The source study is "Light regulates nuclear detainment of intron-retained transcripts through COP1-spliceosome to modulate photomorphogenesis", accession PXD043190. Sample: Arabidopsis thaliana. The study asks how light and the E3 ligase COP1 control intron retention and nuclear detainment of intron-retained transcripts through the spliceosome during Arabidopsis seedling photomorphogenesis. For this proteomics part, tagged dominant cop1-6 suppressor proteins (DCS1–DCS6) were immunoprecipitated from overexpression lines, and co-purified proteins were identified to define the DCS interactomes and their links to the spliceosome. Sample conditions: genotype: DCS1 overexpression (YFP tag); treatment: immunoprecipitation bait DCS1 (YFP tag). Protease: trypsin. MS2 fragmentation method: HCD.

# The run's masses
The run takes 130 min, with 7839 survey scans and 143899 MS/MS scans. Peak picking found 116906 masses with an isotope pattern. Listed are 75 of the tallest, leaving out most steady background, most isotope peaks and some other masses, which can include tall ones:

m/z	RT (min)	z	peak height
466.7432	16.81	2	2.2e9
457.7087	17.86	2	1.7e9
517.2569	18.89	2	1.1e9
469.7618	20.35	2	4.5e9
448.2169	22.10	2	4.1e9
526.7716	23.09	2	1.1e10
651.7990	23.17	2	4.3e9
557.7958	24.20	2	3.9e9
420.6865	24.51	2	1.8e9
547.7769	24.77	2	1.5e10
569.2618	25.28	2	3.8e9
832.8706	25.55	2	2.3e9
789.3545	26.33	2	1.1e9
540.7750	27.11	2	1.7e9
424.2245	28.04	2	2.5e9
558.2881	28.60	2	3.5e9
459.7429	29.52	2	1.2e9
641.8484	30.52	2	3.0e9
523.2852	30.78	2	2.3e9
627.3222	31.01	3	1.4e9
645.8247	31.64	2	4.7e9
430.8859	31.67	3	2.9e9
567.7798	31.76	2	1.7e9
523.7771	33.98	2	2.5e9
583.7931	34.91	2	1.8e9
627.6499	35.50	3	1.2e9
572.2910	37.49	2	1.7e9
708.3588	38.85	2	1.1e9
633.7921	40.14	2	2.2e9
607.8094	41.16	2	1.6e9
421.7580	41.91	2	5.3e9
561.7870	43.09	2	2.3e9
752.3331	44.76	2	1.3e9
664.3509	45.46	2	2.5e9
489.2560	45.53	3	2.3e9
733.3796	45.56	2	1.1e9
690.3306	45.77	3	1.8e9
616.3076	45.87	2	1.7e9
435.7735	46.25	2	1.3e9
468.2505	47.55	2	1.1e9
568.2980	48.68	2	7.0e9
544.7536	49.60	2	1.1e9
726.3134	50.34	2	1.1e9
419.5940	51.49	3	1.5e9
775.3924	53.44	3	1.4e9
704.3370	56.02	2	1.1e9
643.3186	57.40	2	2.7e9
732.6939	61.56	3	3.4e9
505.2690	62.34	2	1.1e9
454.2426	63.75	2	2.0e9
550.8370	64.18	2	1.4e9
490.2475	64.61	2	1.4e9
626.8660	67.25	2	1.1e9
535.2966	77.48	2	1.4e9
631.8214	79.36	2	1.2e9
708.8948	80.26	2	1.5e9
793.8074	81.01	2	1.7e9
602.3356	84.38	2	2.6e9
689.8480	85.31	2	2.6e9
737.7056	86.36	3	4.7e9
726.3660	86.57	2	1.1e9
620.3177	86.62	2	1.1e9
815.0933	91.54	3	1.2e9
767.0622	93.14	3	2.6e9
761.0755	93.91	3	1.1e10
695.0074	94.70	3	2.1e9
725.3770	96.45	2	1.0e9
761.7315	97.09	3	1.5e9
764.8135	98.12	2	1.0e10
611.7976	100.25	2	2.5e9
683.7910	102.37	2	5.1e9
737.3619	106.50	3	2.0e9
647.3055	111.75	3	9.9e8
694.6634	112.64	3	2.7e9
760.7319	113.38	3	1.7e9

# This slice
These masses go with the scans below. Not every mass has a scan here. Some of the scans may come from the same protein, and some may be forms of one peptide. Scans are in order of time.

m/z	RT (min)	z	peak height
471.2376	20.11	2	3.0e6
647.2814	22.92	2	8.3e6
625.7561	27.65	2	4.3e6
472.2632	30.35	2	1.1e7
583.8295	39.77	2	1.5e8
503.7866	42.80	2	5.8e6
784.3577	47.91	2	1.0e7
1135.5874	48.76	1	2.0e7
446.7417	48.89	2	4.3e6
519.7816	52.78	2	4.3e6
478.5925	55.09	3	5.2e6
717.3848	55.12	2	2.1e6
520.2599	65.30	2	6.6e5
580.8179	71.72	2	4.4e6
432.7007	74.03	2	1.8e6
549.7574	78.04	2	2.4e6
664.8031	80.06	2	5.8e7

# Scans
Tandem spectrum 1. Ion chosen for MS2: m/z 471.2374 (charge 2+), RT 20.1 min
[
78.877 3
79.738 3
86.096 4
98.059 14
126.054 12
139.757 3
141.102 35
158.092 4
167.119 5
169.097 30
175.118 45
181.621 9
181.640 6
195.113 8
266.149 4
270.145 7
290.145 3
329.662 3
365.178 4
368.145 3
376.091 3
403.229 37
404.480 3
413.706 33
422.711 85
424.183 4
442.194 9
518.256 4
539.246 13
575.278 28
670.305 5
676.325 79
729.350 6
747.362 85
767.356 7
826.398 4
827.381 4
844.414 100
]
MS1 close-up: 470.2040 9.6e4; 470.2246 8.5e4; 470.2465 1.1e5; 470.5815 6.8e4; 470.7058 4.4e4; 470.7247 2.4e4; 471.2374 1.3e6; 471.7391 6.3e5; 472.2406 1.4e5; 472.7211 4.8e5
Ions assigned: 86.10 L/I immonium, 141.10 internal PA-CO, 158.09 y1-NH3, 167.12 a2, 169.10 internal PA, 175.12 y1, 195.11 b2, 266.15 b3, 270.15 internal PAT, 290.15 y2, 329.66 y6-H2O²⁺, 365.18 y7-H2O²⁺, 403.23 y3, 413.71 y8-H2O²⁺, 422.71 y8²⁺, 442.19 internal PATGD, 518.26 y4, 539.25 b6, 575.28 y5, 676.33 y6, 729.35 y7-H2O, 747.36 y7, 767.36 b8, 826.40 y8-H2O, 827.38 y8-NH3, 844.41 y8
Possible sequences:
* PPATGDIDR - 99%

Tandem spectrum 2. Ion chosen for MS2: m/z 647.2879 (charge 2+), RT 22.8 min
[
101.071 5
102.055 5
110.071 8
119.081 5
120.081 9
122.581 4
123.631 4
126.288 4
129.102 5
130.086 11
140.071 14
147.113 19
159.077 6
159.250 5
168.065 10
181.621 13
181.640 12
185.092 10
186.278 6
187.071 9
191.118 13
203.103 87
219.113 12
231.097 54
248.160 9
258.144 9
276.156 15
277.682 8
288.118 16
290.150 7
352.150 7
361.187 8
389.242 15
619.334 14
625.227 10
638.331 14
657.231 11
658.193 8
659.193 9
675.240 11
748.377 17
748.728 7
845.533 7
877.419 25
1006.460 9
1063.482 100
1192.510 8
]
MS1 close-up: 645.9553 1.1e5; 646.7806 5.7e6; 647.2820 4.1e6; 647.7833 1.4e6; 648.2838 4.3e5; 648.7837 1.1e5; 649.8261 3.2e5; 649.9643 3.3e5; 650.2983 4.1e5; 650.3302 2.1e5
Ions assigned: 102.06 E immonium, 129.10 y1-H2O, 130.09 y1-NH3, 147.11 y1, 159.08 internal EG-CO, 187.07 internal EG, 203.10 a2, 231.10 b2, 258.14 y2-H2O, 276.16 y2, 288.12 b3, 389.24 y3, 619.33 y5, 657.23 b6-H2O, 675.24 b6, 748.38 y6, 877.42 y7, 1006.46 y8, 1063.48 y9, 1192.51 y10
Possible sequences:
* TEGEEETEIEK - 99%

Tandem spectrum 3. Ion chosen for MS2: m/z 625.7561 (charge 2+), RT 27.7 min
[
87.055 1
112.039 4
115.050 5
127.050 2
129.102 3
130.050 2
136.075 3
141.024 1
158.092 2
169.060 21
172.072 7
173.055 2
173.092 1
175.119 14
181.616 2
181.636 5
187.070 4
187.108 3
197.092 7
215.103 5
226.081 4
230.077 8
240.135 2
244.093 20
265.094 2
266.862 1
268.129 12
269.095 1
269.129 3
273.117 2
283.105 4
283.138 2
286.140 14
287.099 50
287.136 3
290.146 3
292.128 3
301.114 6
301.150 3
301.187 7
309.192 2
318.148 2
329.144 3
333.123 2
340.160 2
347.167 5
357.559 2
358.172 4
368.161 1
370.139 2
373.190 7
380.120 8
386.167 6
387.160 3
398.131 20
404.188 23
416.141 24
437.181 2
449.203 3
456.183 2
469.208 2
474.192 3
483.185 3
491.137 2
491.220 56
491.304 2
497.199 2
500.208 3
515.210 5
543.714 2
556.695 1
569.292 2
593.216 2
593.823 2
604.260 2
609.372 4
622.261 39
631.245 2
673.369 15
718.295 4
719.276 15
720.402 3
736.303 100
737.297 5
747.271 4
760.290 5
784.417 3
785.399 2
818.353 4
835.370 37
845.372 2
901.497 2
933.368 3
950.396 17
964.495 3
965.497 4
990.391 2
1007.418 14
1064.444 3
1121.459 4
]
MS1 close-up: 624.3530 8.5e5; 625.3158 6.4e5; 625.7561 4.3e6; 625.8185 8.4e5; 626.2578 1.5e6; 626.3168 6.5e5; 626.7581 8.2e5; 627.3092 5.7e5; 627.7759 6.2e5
Ions assigned: 87.06 N immonium, 115.05 internal GG, 130.05 b1, 158.09 y1-NH3, 169.06 b2-H2O, 172.07 internal GGG, 173.06 internal GD, 175.12 y1, 187.07 b2, 187.11 internal DV-CO, 215.10 internal DV, 226.08 b3-H2O, 230.08 internal GGD, 244.09 b3, 273.12 y2-NH3, 283.11 b4-H2O, 287.10 internal GGGD, 290.15 y2, 301.11 b4, 329.14 internal DVN, 333.12 internal NMS, 347.17 y3, 386.17 internal GDVN, 387.16 y4-NH3, 398.13 b5-H2O, 404.19 y4, 416.14 b5, 474.19 y5-NH3, 491.22 y5, 497.20 b6-H2O, 515.21 b6, 622.26 y6, 718.30 y7-H2O, 719.28 y7-NH3, 736.30 y7, 760.29 b8, 818.35 y8-NH3, 835.37 y8, 933.37 y9-NH3, 950.40 y9, 990.39 y10-NH3, 1007.42 y10, 1064.44 y11, 1121.46 y12
Possible sequences:
* (ac)-SGGGDVNMSGGDR - 99%

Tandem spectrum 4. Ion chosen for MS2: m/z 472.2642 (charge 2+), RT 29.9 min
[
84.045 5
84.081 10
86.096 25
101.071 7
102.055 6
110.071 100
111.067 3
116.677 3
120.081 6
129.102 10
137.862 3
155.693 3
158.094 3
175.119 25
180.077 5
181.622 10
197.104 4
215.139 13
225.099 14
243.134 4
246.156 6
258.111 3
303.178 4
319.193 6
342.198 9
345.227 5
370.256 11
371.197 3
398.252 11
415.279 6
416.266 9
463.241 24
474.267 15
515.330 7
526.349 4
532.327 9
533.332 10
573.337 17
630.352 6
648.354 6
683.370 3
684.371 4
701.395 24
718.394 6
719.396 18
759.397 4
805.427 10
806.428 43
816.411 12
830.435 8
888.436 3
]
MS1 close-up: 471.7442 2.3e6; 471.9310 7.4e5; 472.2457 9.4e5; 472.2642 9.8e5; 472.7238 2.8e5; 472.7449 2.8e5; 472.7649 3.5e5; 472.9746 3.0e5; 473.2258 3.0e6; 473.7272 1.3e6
Ions assigned: 84.05 E-H2O immonium, 86.10 L/I immonium, 101.07 Q immonium, 102.06 E immonium, 158.09 y1-NH3, 175.12 y1, 215.14 a2, 243.13 b2, 246.16 y2, 342.20 y6-H2O²⁺, 345.23 y3, 371.20 b3, 474.27 y4, 573.34 y5, 684.37 y6-NH3, 701.40 y6, 830.44 y7
Possible sequences:
* LEQVEVAR - 99%
Another precursor seems to contribute: RAGLKEEDVLQR, charge 3, m/z 471.93; its peaks: 303.18 y2, 398.25 b4, 515.33 y4, 526.35 b5, 759.40 y6

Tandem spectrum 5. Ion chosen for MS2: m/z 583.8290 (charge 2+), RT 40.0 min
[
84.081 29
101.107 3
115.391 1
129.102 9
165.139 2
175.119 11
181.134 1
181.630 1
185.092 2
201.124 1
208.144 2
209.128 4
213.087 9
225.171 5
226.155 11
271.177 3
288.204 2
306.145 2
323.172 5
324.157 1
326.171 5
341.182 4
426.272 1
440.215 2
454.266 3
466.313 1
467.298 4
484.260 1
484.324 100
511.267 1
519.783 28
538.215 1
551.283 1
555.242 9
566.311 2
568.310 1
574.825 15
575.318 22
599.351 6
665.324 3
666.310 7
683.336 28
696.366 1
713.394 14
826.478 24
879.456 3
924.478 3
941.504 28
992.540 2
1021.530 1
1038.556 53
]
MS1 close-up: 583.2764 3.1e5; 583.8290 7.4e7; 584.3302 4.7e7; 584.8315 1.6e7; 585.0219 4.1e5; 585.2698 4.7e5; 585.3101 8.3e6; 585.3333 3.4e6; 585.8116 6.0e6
Ions assigned: 84.08 K-NH3 immonium, 101.11 a1, 175.12 y1, 185.09 internal PD-CO, 208.14 b2-H2O, 209.13 b2-NH3, 213.09 internal PD, 226.16 b2, 271.18 y2-NH3, 288.20 y2, 323.17 b3-H2O, 324.16 b3-NH3, 326.17 internal PDL, 341.18 b3, 426.27 a4, 440.22 internal PDLN, 454.27 b4, 466.31 y4-H2O, 467.30 y4-NH3, 484.32 y4, 511.27 y9-NH3²⁺, 519.78 y9²⁺, 551.28 b5-NH3, 555.24 internal PDLND, 568.31 b5, 574.83 precursor-H2O²⁺, 575.32 precursor-NH3²⁺, 599.35 y5, 665.32 b6-H2O, 666.31 b6-NH3, 683.34 b6, 696.37 y6-NH3, 713.39 y6, 826.48 y7, 879.46 b8, 924.48 y8-NH3, 941.50 y8, 992.54 b9, 1021.53 y9-NH3, 1038.56 y9
Possible sequences:
* KPDLNDPVLR - 99%

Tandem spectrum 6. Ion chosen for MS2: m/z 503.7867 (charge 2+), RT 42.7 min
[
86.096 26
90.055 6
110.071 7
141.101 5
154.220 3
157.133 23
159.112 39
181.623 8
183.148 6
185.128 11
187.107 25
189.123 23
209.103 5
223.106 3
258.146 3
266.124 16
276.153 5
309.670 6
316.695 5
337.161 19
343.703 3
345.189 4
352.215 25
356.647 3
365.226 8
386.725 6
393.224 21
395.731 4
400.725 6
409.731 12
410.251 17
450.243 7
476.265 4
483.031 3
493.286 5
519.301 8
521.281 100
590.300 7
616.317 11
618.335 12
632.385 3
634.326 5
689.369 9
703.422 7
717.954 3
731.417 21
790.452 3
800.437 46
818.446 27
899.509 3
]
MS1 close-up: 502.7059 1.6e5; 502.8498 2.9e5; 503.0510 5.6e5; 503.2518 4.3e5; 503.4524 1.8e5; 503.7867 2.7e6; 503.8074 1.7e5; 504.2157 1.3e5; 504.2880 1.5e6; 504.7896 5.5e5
Ions assigned: 86.10 L/I immonium, 90.06 y1, 110.07 H immonium, 157.13 a2, 159.11 internal SV-CO, 185.13 b2, 187.11 internal SV, 189.12 y2, 209.10 internal AH, 258.15 y3-H2O, 266.12 internal HQ, 276.15 y3, 309.67 b6²⁺, 337.16 internal AHQ, 365.23 a4, 393.22 b4, 400.73 b8-H2O²⁺, 409.73 b8²⁺, 450.24 internal LAHQ, 493.29 a5, 521.28 b5, 618.34 b6, 703.42 a7, 731.42 b7, 790.45 a8, 800.44 b8-H2O, 818.45 b8, 899.51 b9-H2O
Possible sequences:
* ALAHQPISVA - 98%

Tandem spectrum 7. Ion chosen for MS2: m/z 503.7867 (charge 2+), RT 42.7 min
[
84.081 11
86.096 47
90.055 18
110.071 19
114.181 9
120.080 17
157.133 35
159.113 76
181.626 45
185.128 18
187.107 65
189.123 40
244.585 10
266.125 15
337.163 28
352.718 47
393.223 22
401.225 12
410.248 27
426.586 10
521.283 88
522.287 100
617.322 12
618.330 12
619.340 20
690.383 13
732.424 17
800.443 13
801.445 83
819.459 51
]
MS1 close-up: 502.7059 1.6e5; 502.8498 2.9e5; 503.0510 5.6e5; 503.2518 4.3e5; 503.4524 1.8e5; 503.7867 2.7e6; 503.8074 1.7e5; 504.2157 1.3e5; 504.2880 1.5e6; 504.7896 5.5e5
Same precursor as scan 6 and at about the same time. Recurring here: that scan's b2, b4, b5, b6, y1 and y2.
Ions assigned: 86.10 L/I immonium, 90.06 y1, 110.07 H immonium, 157.13 a2, 185.13 b2, 189.12 y2, 337.16 internal AHQ, 393.22 b4, 521.28 b5, 618.33 b6, 800.44 b8-H2O
Possible sequences:
* ALAHQPISVA - 98%

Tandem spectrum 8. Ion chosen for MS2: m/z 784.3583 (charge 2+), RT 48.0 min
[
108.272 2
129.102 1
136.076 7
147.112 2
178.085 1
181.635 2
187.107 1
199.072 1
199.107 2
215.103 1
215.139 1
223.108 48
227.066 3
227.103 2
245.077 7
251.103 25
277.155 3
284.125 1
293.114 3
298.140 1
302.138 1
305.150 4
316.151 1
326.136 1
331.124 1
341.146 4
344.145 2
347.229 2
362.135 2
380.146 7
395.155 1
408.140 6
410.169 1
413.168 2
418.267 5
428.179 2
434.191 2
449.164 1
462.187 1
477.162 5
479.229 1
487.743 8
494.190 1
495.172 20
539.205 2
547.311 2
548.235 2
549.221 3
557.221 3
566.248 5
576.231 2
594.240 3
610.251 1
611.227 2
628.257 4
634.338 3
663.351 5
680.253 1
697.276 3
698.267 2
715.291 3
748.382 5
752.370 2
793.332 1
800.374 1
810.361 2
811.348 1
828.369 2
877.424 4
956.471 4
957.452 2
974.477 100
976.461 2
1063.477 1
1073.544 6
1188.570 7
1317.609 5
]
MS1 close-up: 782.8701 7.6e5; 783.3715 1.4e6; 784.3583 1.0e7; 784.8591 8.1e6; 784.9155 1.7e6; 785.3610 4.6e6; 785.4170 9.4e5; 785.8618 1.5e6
Ions assigned: 129.10 y1-H2O, 136.08 Y immonium, 147.11 y1, 187.11 internal DV-CO, 199.11 internal PE-CO, 215.10 internal DV, 223.11 a2, 227.07 internal ED-H2O, 227.10 internal PE, 245.08 internal ED, 251.10 b2, 293.11 internal YE, 326.14 internal EDV-H2O, 331.12 internal ENS, 341.15 internal PEN, 344.15 internal EDV, 347.23 y3, 362.14 b3-H2O, 380.15 b3, 408.14 internal YED, 418.27 y4, 428.18 internal PENS, 477.16 b4-H2O, 479.23 y9-NH3²⁺, 487.74 y9²⁺, 495.17 b4, 547.31 y5, 557.22 internal PENSE, 566.25 a5, 576.23 b5-H2O, 594.24 b5, 628.26 internal PENSEA, 634.34 y6, 748.38 y7, 877.42 y8, 956.47 y9-H2O, 957.45 y9-NH3, 974.48 y9, 1073.54 y10, 1188.57 y11, 1317.61 y12
Possible sequences:
* SYEDVPENSEASLK - 99%

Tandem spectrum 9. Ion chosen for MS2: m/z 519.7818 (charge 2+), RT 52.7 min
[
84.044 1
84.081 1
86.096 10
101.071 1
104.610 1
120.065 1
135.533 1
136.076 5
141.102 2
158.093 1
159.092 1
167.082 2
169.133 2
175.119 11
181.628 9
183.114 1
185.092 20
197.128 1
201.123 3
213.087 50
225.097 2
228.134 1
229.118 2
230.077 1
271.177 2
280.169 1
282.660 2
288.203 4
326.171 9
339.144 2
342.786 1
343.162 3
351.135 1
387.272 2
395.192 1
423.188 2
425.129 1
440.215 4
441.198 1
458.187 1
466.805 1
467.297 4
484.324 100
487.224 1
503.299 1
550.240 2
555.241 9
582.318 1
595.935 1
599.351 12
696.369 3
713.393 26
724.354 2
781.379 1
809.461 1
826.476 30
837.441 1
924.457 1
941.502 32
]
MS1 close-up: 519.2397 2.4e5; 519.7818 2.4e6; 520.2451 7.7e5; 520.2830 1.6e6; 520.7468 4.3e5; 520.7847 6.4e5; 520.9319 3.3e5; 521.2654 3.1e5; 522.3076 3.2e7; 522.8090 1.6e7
Compared with scan 5, the neutral mass is about 128.09 Da lighter. The peaks in common include that scan's y1, y2, y4, y5, y6, y7 and y8. Shifted by that mass: scan 5's b3 to 213.09 (b2 here), b4 to 326.17 (b3 here), b5 to 440.22 (b4 here), b6 to 555.24 (b5 here).
Ions assigned: 86.10 L/I immonium, 158.09 y1-NH3, 169.13 internal PV-CO, 175.12 y1, 185.09 a2, 197.13 internal PV, 201.12 internal DL-CO, 213.09 b2, 228.13 internal LN, 229.12 internal DL, 230.08 internal ND, 271.18 y2-NH3, 288.20 y2, 326.17 b3, 343.16 internal DLN, 387.27 y3, 423.19 b4-NH3, 440.22 b4, 458.19 internal DLND, 467.30 y4-NH3, 484.32 y4, 555.24 b5, 599.35 y5, 696.37 y6-NH3, 713.39 y6, 826.48 y7, 941.50 y8
Possible sequences:
* PDLNDPVLR - 99%

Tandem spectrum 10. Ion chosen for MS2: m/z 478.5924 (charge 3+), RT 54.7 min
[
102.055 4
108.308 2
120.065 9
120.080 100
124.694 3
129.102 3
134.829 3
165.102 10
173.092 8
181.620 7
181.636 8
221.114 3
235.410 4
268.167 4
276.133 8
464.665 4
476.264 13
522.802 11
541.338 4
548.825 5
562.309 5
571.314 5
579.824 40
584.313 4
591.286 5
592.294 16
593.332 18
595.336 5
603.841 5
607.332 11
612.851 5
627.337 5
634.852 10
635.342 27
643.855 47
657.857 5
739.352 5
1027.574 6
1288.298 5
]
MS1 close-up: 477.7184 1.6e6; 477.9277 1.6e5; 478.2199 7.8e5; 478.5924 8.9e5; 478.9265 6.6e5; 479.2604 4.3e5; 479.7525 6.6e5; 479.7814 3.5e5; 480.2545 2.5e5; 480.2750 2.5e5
Ions assigned: 102.06 y1-H2O, 120.07 y1, 120.08 F immonium, 173.09 internal AT, 221.11 y2, 268.17 internal PVA, 276.13 b2, 522.80 y9²⁺, 571.31 y10-NH3²⁺, 579.82 y10²⁺, 607.33 b10²⁺, 634.85 y11-H2O²⁺, 635.34 y11-NH3²⁺, 643.86 y11²⁺, 657.86 b11²⁺, 1027.57 y9-NH3
Possible sequences:
* FQNPFRRPVATT - 85%

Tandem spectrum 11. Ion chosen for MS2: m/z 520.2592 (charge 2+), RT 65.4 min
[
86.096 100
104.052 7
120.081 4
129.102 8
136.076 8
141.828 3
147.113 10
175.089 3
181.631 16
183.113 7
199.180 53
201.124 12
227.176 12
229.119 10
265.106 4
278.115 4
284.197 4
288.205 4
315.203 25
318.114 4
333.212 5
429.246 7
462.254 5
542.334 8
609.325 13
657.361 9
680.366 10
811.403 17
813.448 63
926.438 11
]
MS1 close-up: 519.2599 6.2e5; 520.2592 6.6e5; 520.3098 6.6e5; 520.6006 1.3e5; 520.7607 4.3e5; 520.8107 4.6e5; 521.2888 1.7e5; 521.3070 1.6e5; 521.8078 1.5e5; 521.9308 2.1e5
Ions assigned: 86.10 L/I immonium, 104.05 M immonium, 120.08 F immonium, 129.10 y1-H2O, 147.11 y1, 201.12 a2, 229.12 b2, 315.20 y3-H2O, 318.11 internal DMA, 333.21 y3, 462.25 y4, 609.33 y5, 680.37 y6, 811.40 y7, 926.44 y8
Possible sequences:
* LDMAFESVK - 99%
Another precursor seems to contribute: IIGVDLNPAK, charge 2, m/z 520.31; its peaks: 227.18 b2, 284.20 b3, 429.25 y4, 542.33 y5, 657.36 y6, 813.45 y8

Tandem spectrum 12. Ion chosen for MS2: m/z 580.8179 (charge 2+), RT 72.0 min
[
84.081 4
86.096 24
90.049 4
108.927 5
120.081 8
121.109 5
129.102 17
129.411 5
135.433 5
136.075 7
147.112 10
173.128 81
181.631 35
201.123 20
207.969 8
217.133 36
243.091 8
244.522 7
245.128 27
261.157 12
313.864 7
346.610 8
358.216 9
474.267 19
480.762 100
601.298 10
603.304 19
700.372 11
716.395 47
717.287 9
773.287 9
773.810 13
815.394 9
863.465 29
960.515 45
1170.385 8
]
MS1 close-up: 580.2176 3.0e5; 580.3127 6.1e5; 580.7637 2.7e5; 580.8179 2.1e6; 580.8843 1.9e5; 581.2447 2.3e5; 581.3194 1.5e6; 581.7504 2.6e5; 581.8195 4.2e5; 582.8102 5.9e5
Ions assigned: 84.08 K-NH3 immonium, 86.10 L/I immonium, 120.08 F immonium, 129.10 y1-H2O, 147.11 y1, 173.13 a2, 201.12 b2, 217.13 internal PF-CO, 245.13 internal PF, 261.16 y2, 474.27 y4, 480.76 y8²⁺, 601.30 internal PFLEN, 603.30 y5, 716.40 y6, 863.47 y7, 960.52 y8
Possible sequences:
* TVPFLENVNK - 99%

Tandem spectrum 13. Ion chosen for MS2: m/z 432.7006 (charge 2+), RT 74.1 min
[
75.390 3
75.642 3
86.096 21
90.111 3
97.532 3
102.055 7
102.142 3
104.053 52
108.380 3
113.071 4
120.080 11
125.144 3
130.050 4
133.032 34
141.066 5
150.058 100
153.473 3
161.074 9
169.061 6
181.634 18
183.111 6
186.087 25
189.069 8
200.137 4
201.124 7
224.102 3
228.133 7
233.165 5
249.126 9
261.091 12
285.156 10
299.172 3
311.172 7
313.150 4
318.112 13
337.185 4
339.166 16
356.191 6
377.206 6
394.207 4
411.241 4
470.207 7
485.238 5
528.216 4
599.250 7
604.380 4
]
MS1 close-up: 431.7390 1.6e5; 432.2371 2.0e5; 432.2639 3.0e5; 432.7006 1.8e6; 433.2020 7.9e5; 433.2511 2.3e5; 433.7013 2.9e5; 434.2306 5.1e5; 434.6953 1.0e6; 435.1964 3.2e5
Ions assigned: 86.10 L/I immonium, 102.06 E immonium, 104.05 M immonium, 150.06 y1, 161.07 internal GM-CO, 169.06 b2-NH3, 186.09 b2, 189.07 internal GM, 200.14 internal NL-CO, 228.13 internal NL, 249.13 y2, 261.09 internal ME, 285.16 internal NLG, 299.17 b3, 318.11 internal GME, 339.17 b4-NH3, 356.19 b4, 470.21 b5-NH3, 599.25 b6-NH3
Possible sequences:
* ANLGMEVM - 95%

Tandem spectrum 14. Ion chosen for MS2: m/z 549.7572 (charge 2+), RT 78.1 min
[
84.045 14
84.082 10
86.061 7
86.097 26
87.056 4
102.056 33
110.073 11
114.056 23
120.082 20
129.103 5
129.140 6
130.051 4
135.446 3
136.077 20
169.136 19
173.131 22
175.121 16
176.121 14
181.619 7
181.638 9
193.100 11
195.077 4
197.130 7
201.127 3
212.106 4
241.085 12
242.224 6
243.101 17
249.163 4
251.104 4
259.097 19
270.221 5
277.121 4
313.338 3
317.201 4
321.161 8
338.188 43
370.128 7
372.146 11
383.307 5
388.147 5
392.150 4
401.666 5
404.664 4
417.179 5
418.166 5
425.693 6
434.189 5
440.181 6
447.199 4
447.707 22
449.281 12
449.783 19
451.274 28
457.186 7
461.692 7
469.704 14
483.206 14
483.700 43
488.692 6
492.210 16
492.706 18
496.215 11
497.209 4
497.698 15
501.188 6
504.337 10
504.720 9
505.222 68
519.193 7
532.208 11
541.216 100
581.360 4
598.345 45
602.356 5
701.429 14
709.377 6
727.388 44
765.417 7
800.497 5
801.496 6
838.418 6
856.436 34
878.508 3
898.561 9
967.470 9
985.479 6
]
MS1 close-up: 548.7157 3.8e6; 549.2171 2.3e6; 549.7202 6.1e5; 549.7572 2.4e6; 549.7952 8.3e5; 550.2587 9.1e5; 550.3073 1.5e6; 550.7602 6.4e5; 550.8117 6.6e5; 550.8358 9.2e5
Ions assigned: 84.05 E-H2O immonium, 86.06 a1, 86.10 L/I immonium, 102.06 E immonium, 114.06 b1, 120.08 F immonium, 136.08 Y immonium, 175.12 y1, 243.10 b2, 321.16 y2-NH3, 338.19 y2, 372.15 b3, 451.27 y3, 501.19 b4, 598.35 y4, 709.38 y5-H2O, 727.39 y5, 838.42 y6-H2O, 856.44 y6, 967.47 y7-H2O, 985.48 y7
Possible sequences:
* (ac)-AEEEFIYR - 99%

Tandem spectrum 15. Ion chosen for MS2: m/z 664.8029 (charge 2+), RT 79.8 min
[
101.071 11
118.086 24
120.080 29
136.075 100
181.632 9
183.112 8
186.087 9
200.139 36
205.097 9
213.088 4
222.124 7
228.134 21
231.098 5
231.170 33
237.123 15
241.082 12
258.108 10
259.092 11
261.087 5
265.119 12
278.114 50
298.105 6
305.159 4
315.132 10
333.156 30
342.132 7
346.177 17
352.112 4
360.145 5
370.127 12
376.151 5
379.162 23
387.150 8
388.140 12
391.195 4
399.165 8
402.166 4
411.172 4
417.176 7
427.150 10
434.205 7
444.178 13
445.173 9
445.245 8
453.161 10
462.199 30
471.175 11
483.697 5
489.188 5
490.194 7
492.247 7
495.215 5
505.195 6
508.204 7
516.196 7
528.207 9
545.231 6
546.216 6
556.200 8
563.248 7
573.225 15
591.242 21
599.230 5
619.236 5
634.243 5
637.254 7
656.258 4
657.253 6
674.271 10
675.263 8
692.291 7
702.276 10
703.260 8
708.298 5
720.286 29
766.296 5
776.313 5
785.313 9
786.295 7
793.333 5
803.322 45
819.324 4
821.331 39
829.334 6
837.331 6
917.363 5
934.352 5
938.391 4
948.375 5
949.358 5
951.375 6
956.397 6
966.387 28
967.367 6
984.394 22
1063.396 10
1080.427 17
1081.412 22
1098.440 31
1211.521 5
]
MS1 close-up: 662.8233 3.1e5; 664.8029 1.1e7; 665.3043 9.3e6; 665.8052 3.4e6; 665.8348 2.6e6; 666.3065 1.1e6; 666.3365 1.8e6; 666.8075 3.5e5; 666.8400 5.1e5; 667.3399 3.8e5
Ions assigned: 101.07 Q immonium, 118.09 y1, 120.08 F immonium, 136.08 Y immonium, 186.09 internal GQ, 200.14 internal NI-CO, 205.10 b2, 213.09 internal ET-H2O, 228.13 internal NI, 231.10 internal ET, 231.17 y2, 237.12 internal TY-CO, 241.08 internal EE-H2O, 258.11 internal QE, 259.09 internal EE, 265.12 internal TY, 278.11 internal YN, 305.16 a3, 315.13 internal GQE, 333.16 b3, 379.16 internal TYN, 387.15 internal QEE, 391.20 internal YNI, 434.21 a4, 445.17 b4-NH3, 462.20 b4, 492.25 internal TYNI, 508.20 internal ETYN, 516.20 internal QEEE, 563.25 a5, 573.23 b5-H2O, 591.24 b5, 692.29 a6, 702.28 b6-H2O, 703.26 b6-NH3, 720.29 b6, 793.33 a7, 803.32 b7-H2O, 821.33 b7, 956.40 a8, 966.39 b8-H2O, 967.37 b8-NH3, 984.39 b8, 1080.43 b9-H2O, 1081.41 b9-NH3, 1098.44 b9, 1211.52 b10
Possible sequences:
* FGQEEETYNIV - 98%

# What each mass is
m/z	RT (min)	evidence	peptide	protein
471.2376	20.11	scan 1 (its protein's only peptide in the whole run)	PPATGDIDR	PP2A5 (rests on one peptide)
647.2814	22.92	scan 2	TEGEEETEIEK	UGT75B1
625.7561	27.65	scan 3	(ac)-SGGGDVNMSGGDR	CSP4
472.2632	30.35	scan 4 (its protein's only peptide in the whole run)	LEQVEVAR	SMC3 (rests on one peptide)
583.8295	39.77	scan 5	KPDLNDPVLR	petD
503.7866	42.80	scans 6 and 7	ALAHQPISVA	RD21B (or a close relative)
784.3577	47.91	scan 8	SYEDVPENSEASLK	RD21B
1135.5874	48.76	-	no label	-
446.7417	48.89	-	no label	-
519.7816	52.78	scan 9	PDLNDPVLR	petD
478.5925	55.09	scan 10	FQNPFRRPVATT	petD
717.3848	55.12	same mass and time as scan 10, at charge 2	FQNPFRRPVATT	petD
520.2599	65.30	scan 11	LDMAFESVK	TYRAAT2
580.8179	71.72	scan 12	TVPFLENVNK	petD
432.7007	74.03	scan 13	ANLGMEVM	psbA
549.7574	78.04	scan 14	(ac)-AEEEFIYR	At4g01897 (Q8LC12)
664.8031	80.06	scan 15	FGQEEETYNIV	psbA

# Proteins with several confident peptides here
- Scans 5, 9, 10 and 12: 4 peptides of Cytochrome b6-f complex subunit 4 (petD, P56774). These scans cover residues 6-15 and 110-131 of its 160 residues.
- Scans 6, 7 and 8: 2 peptides of Probable cysteine protease RD21B (RD21B, Q9FMH8). These scans cover residues 248-261 and 263-272 of its 463 residues. 1 of the peptides could also come from a close relative.
- Scans 13 and 15: 2 peptides of Photosystem II protein D1 (psbA, P83755). These scans cover residues 239-249 and 324-331 of its 353 residues.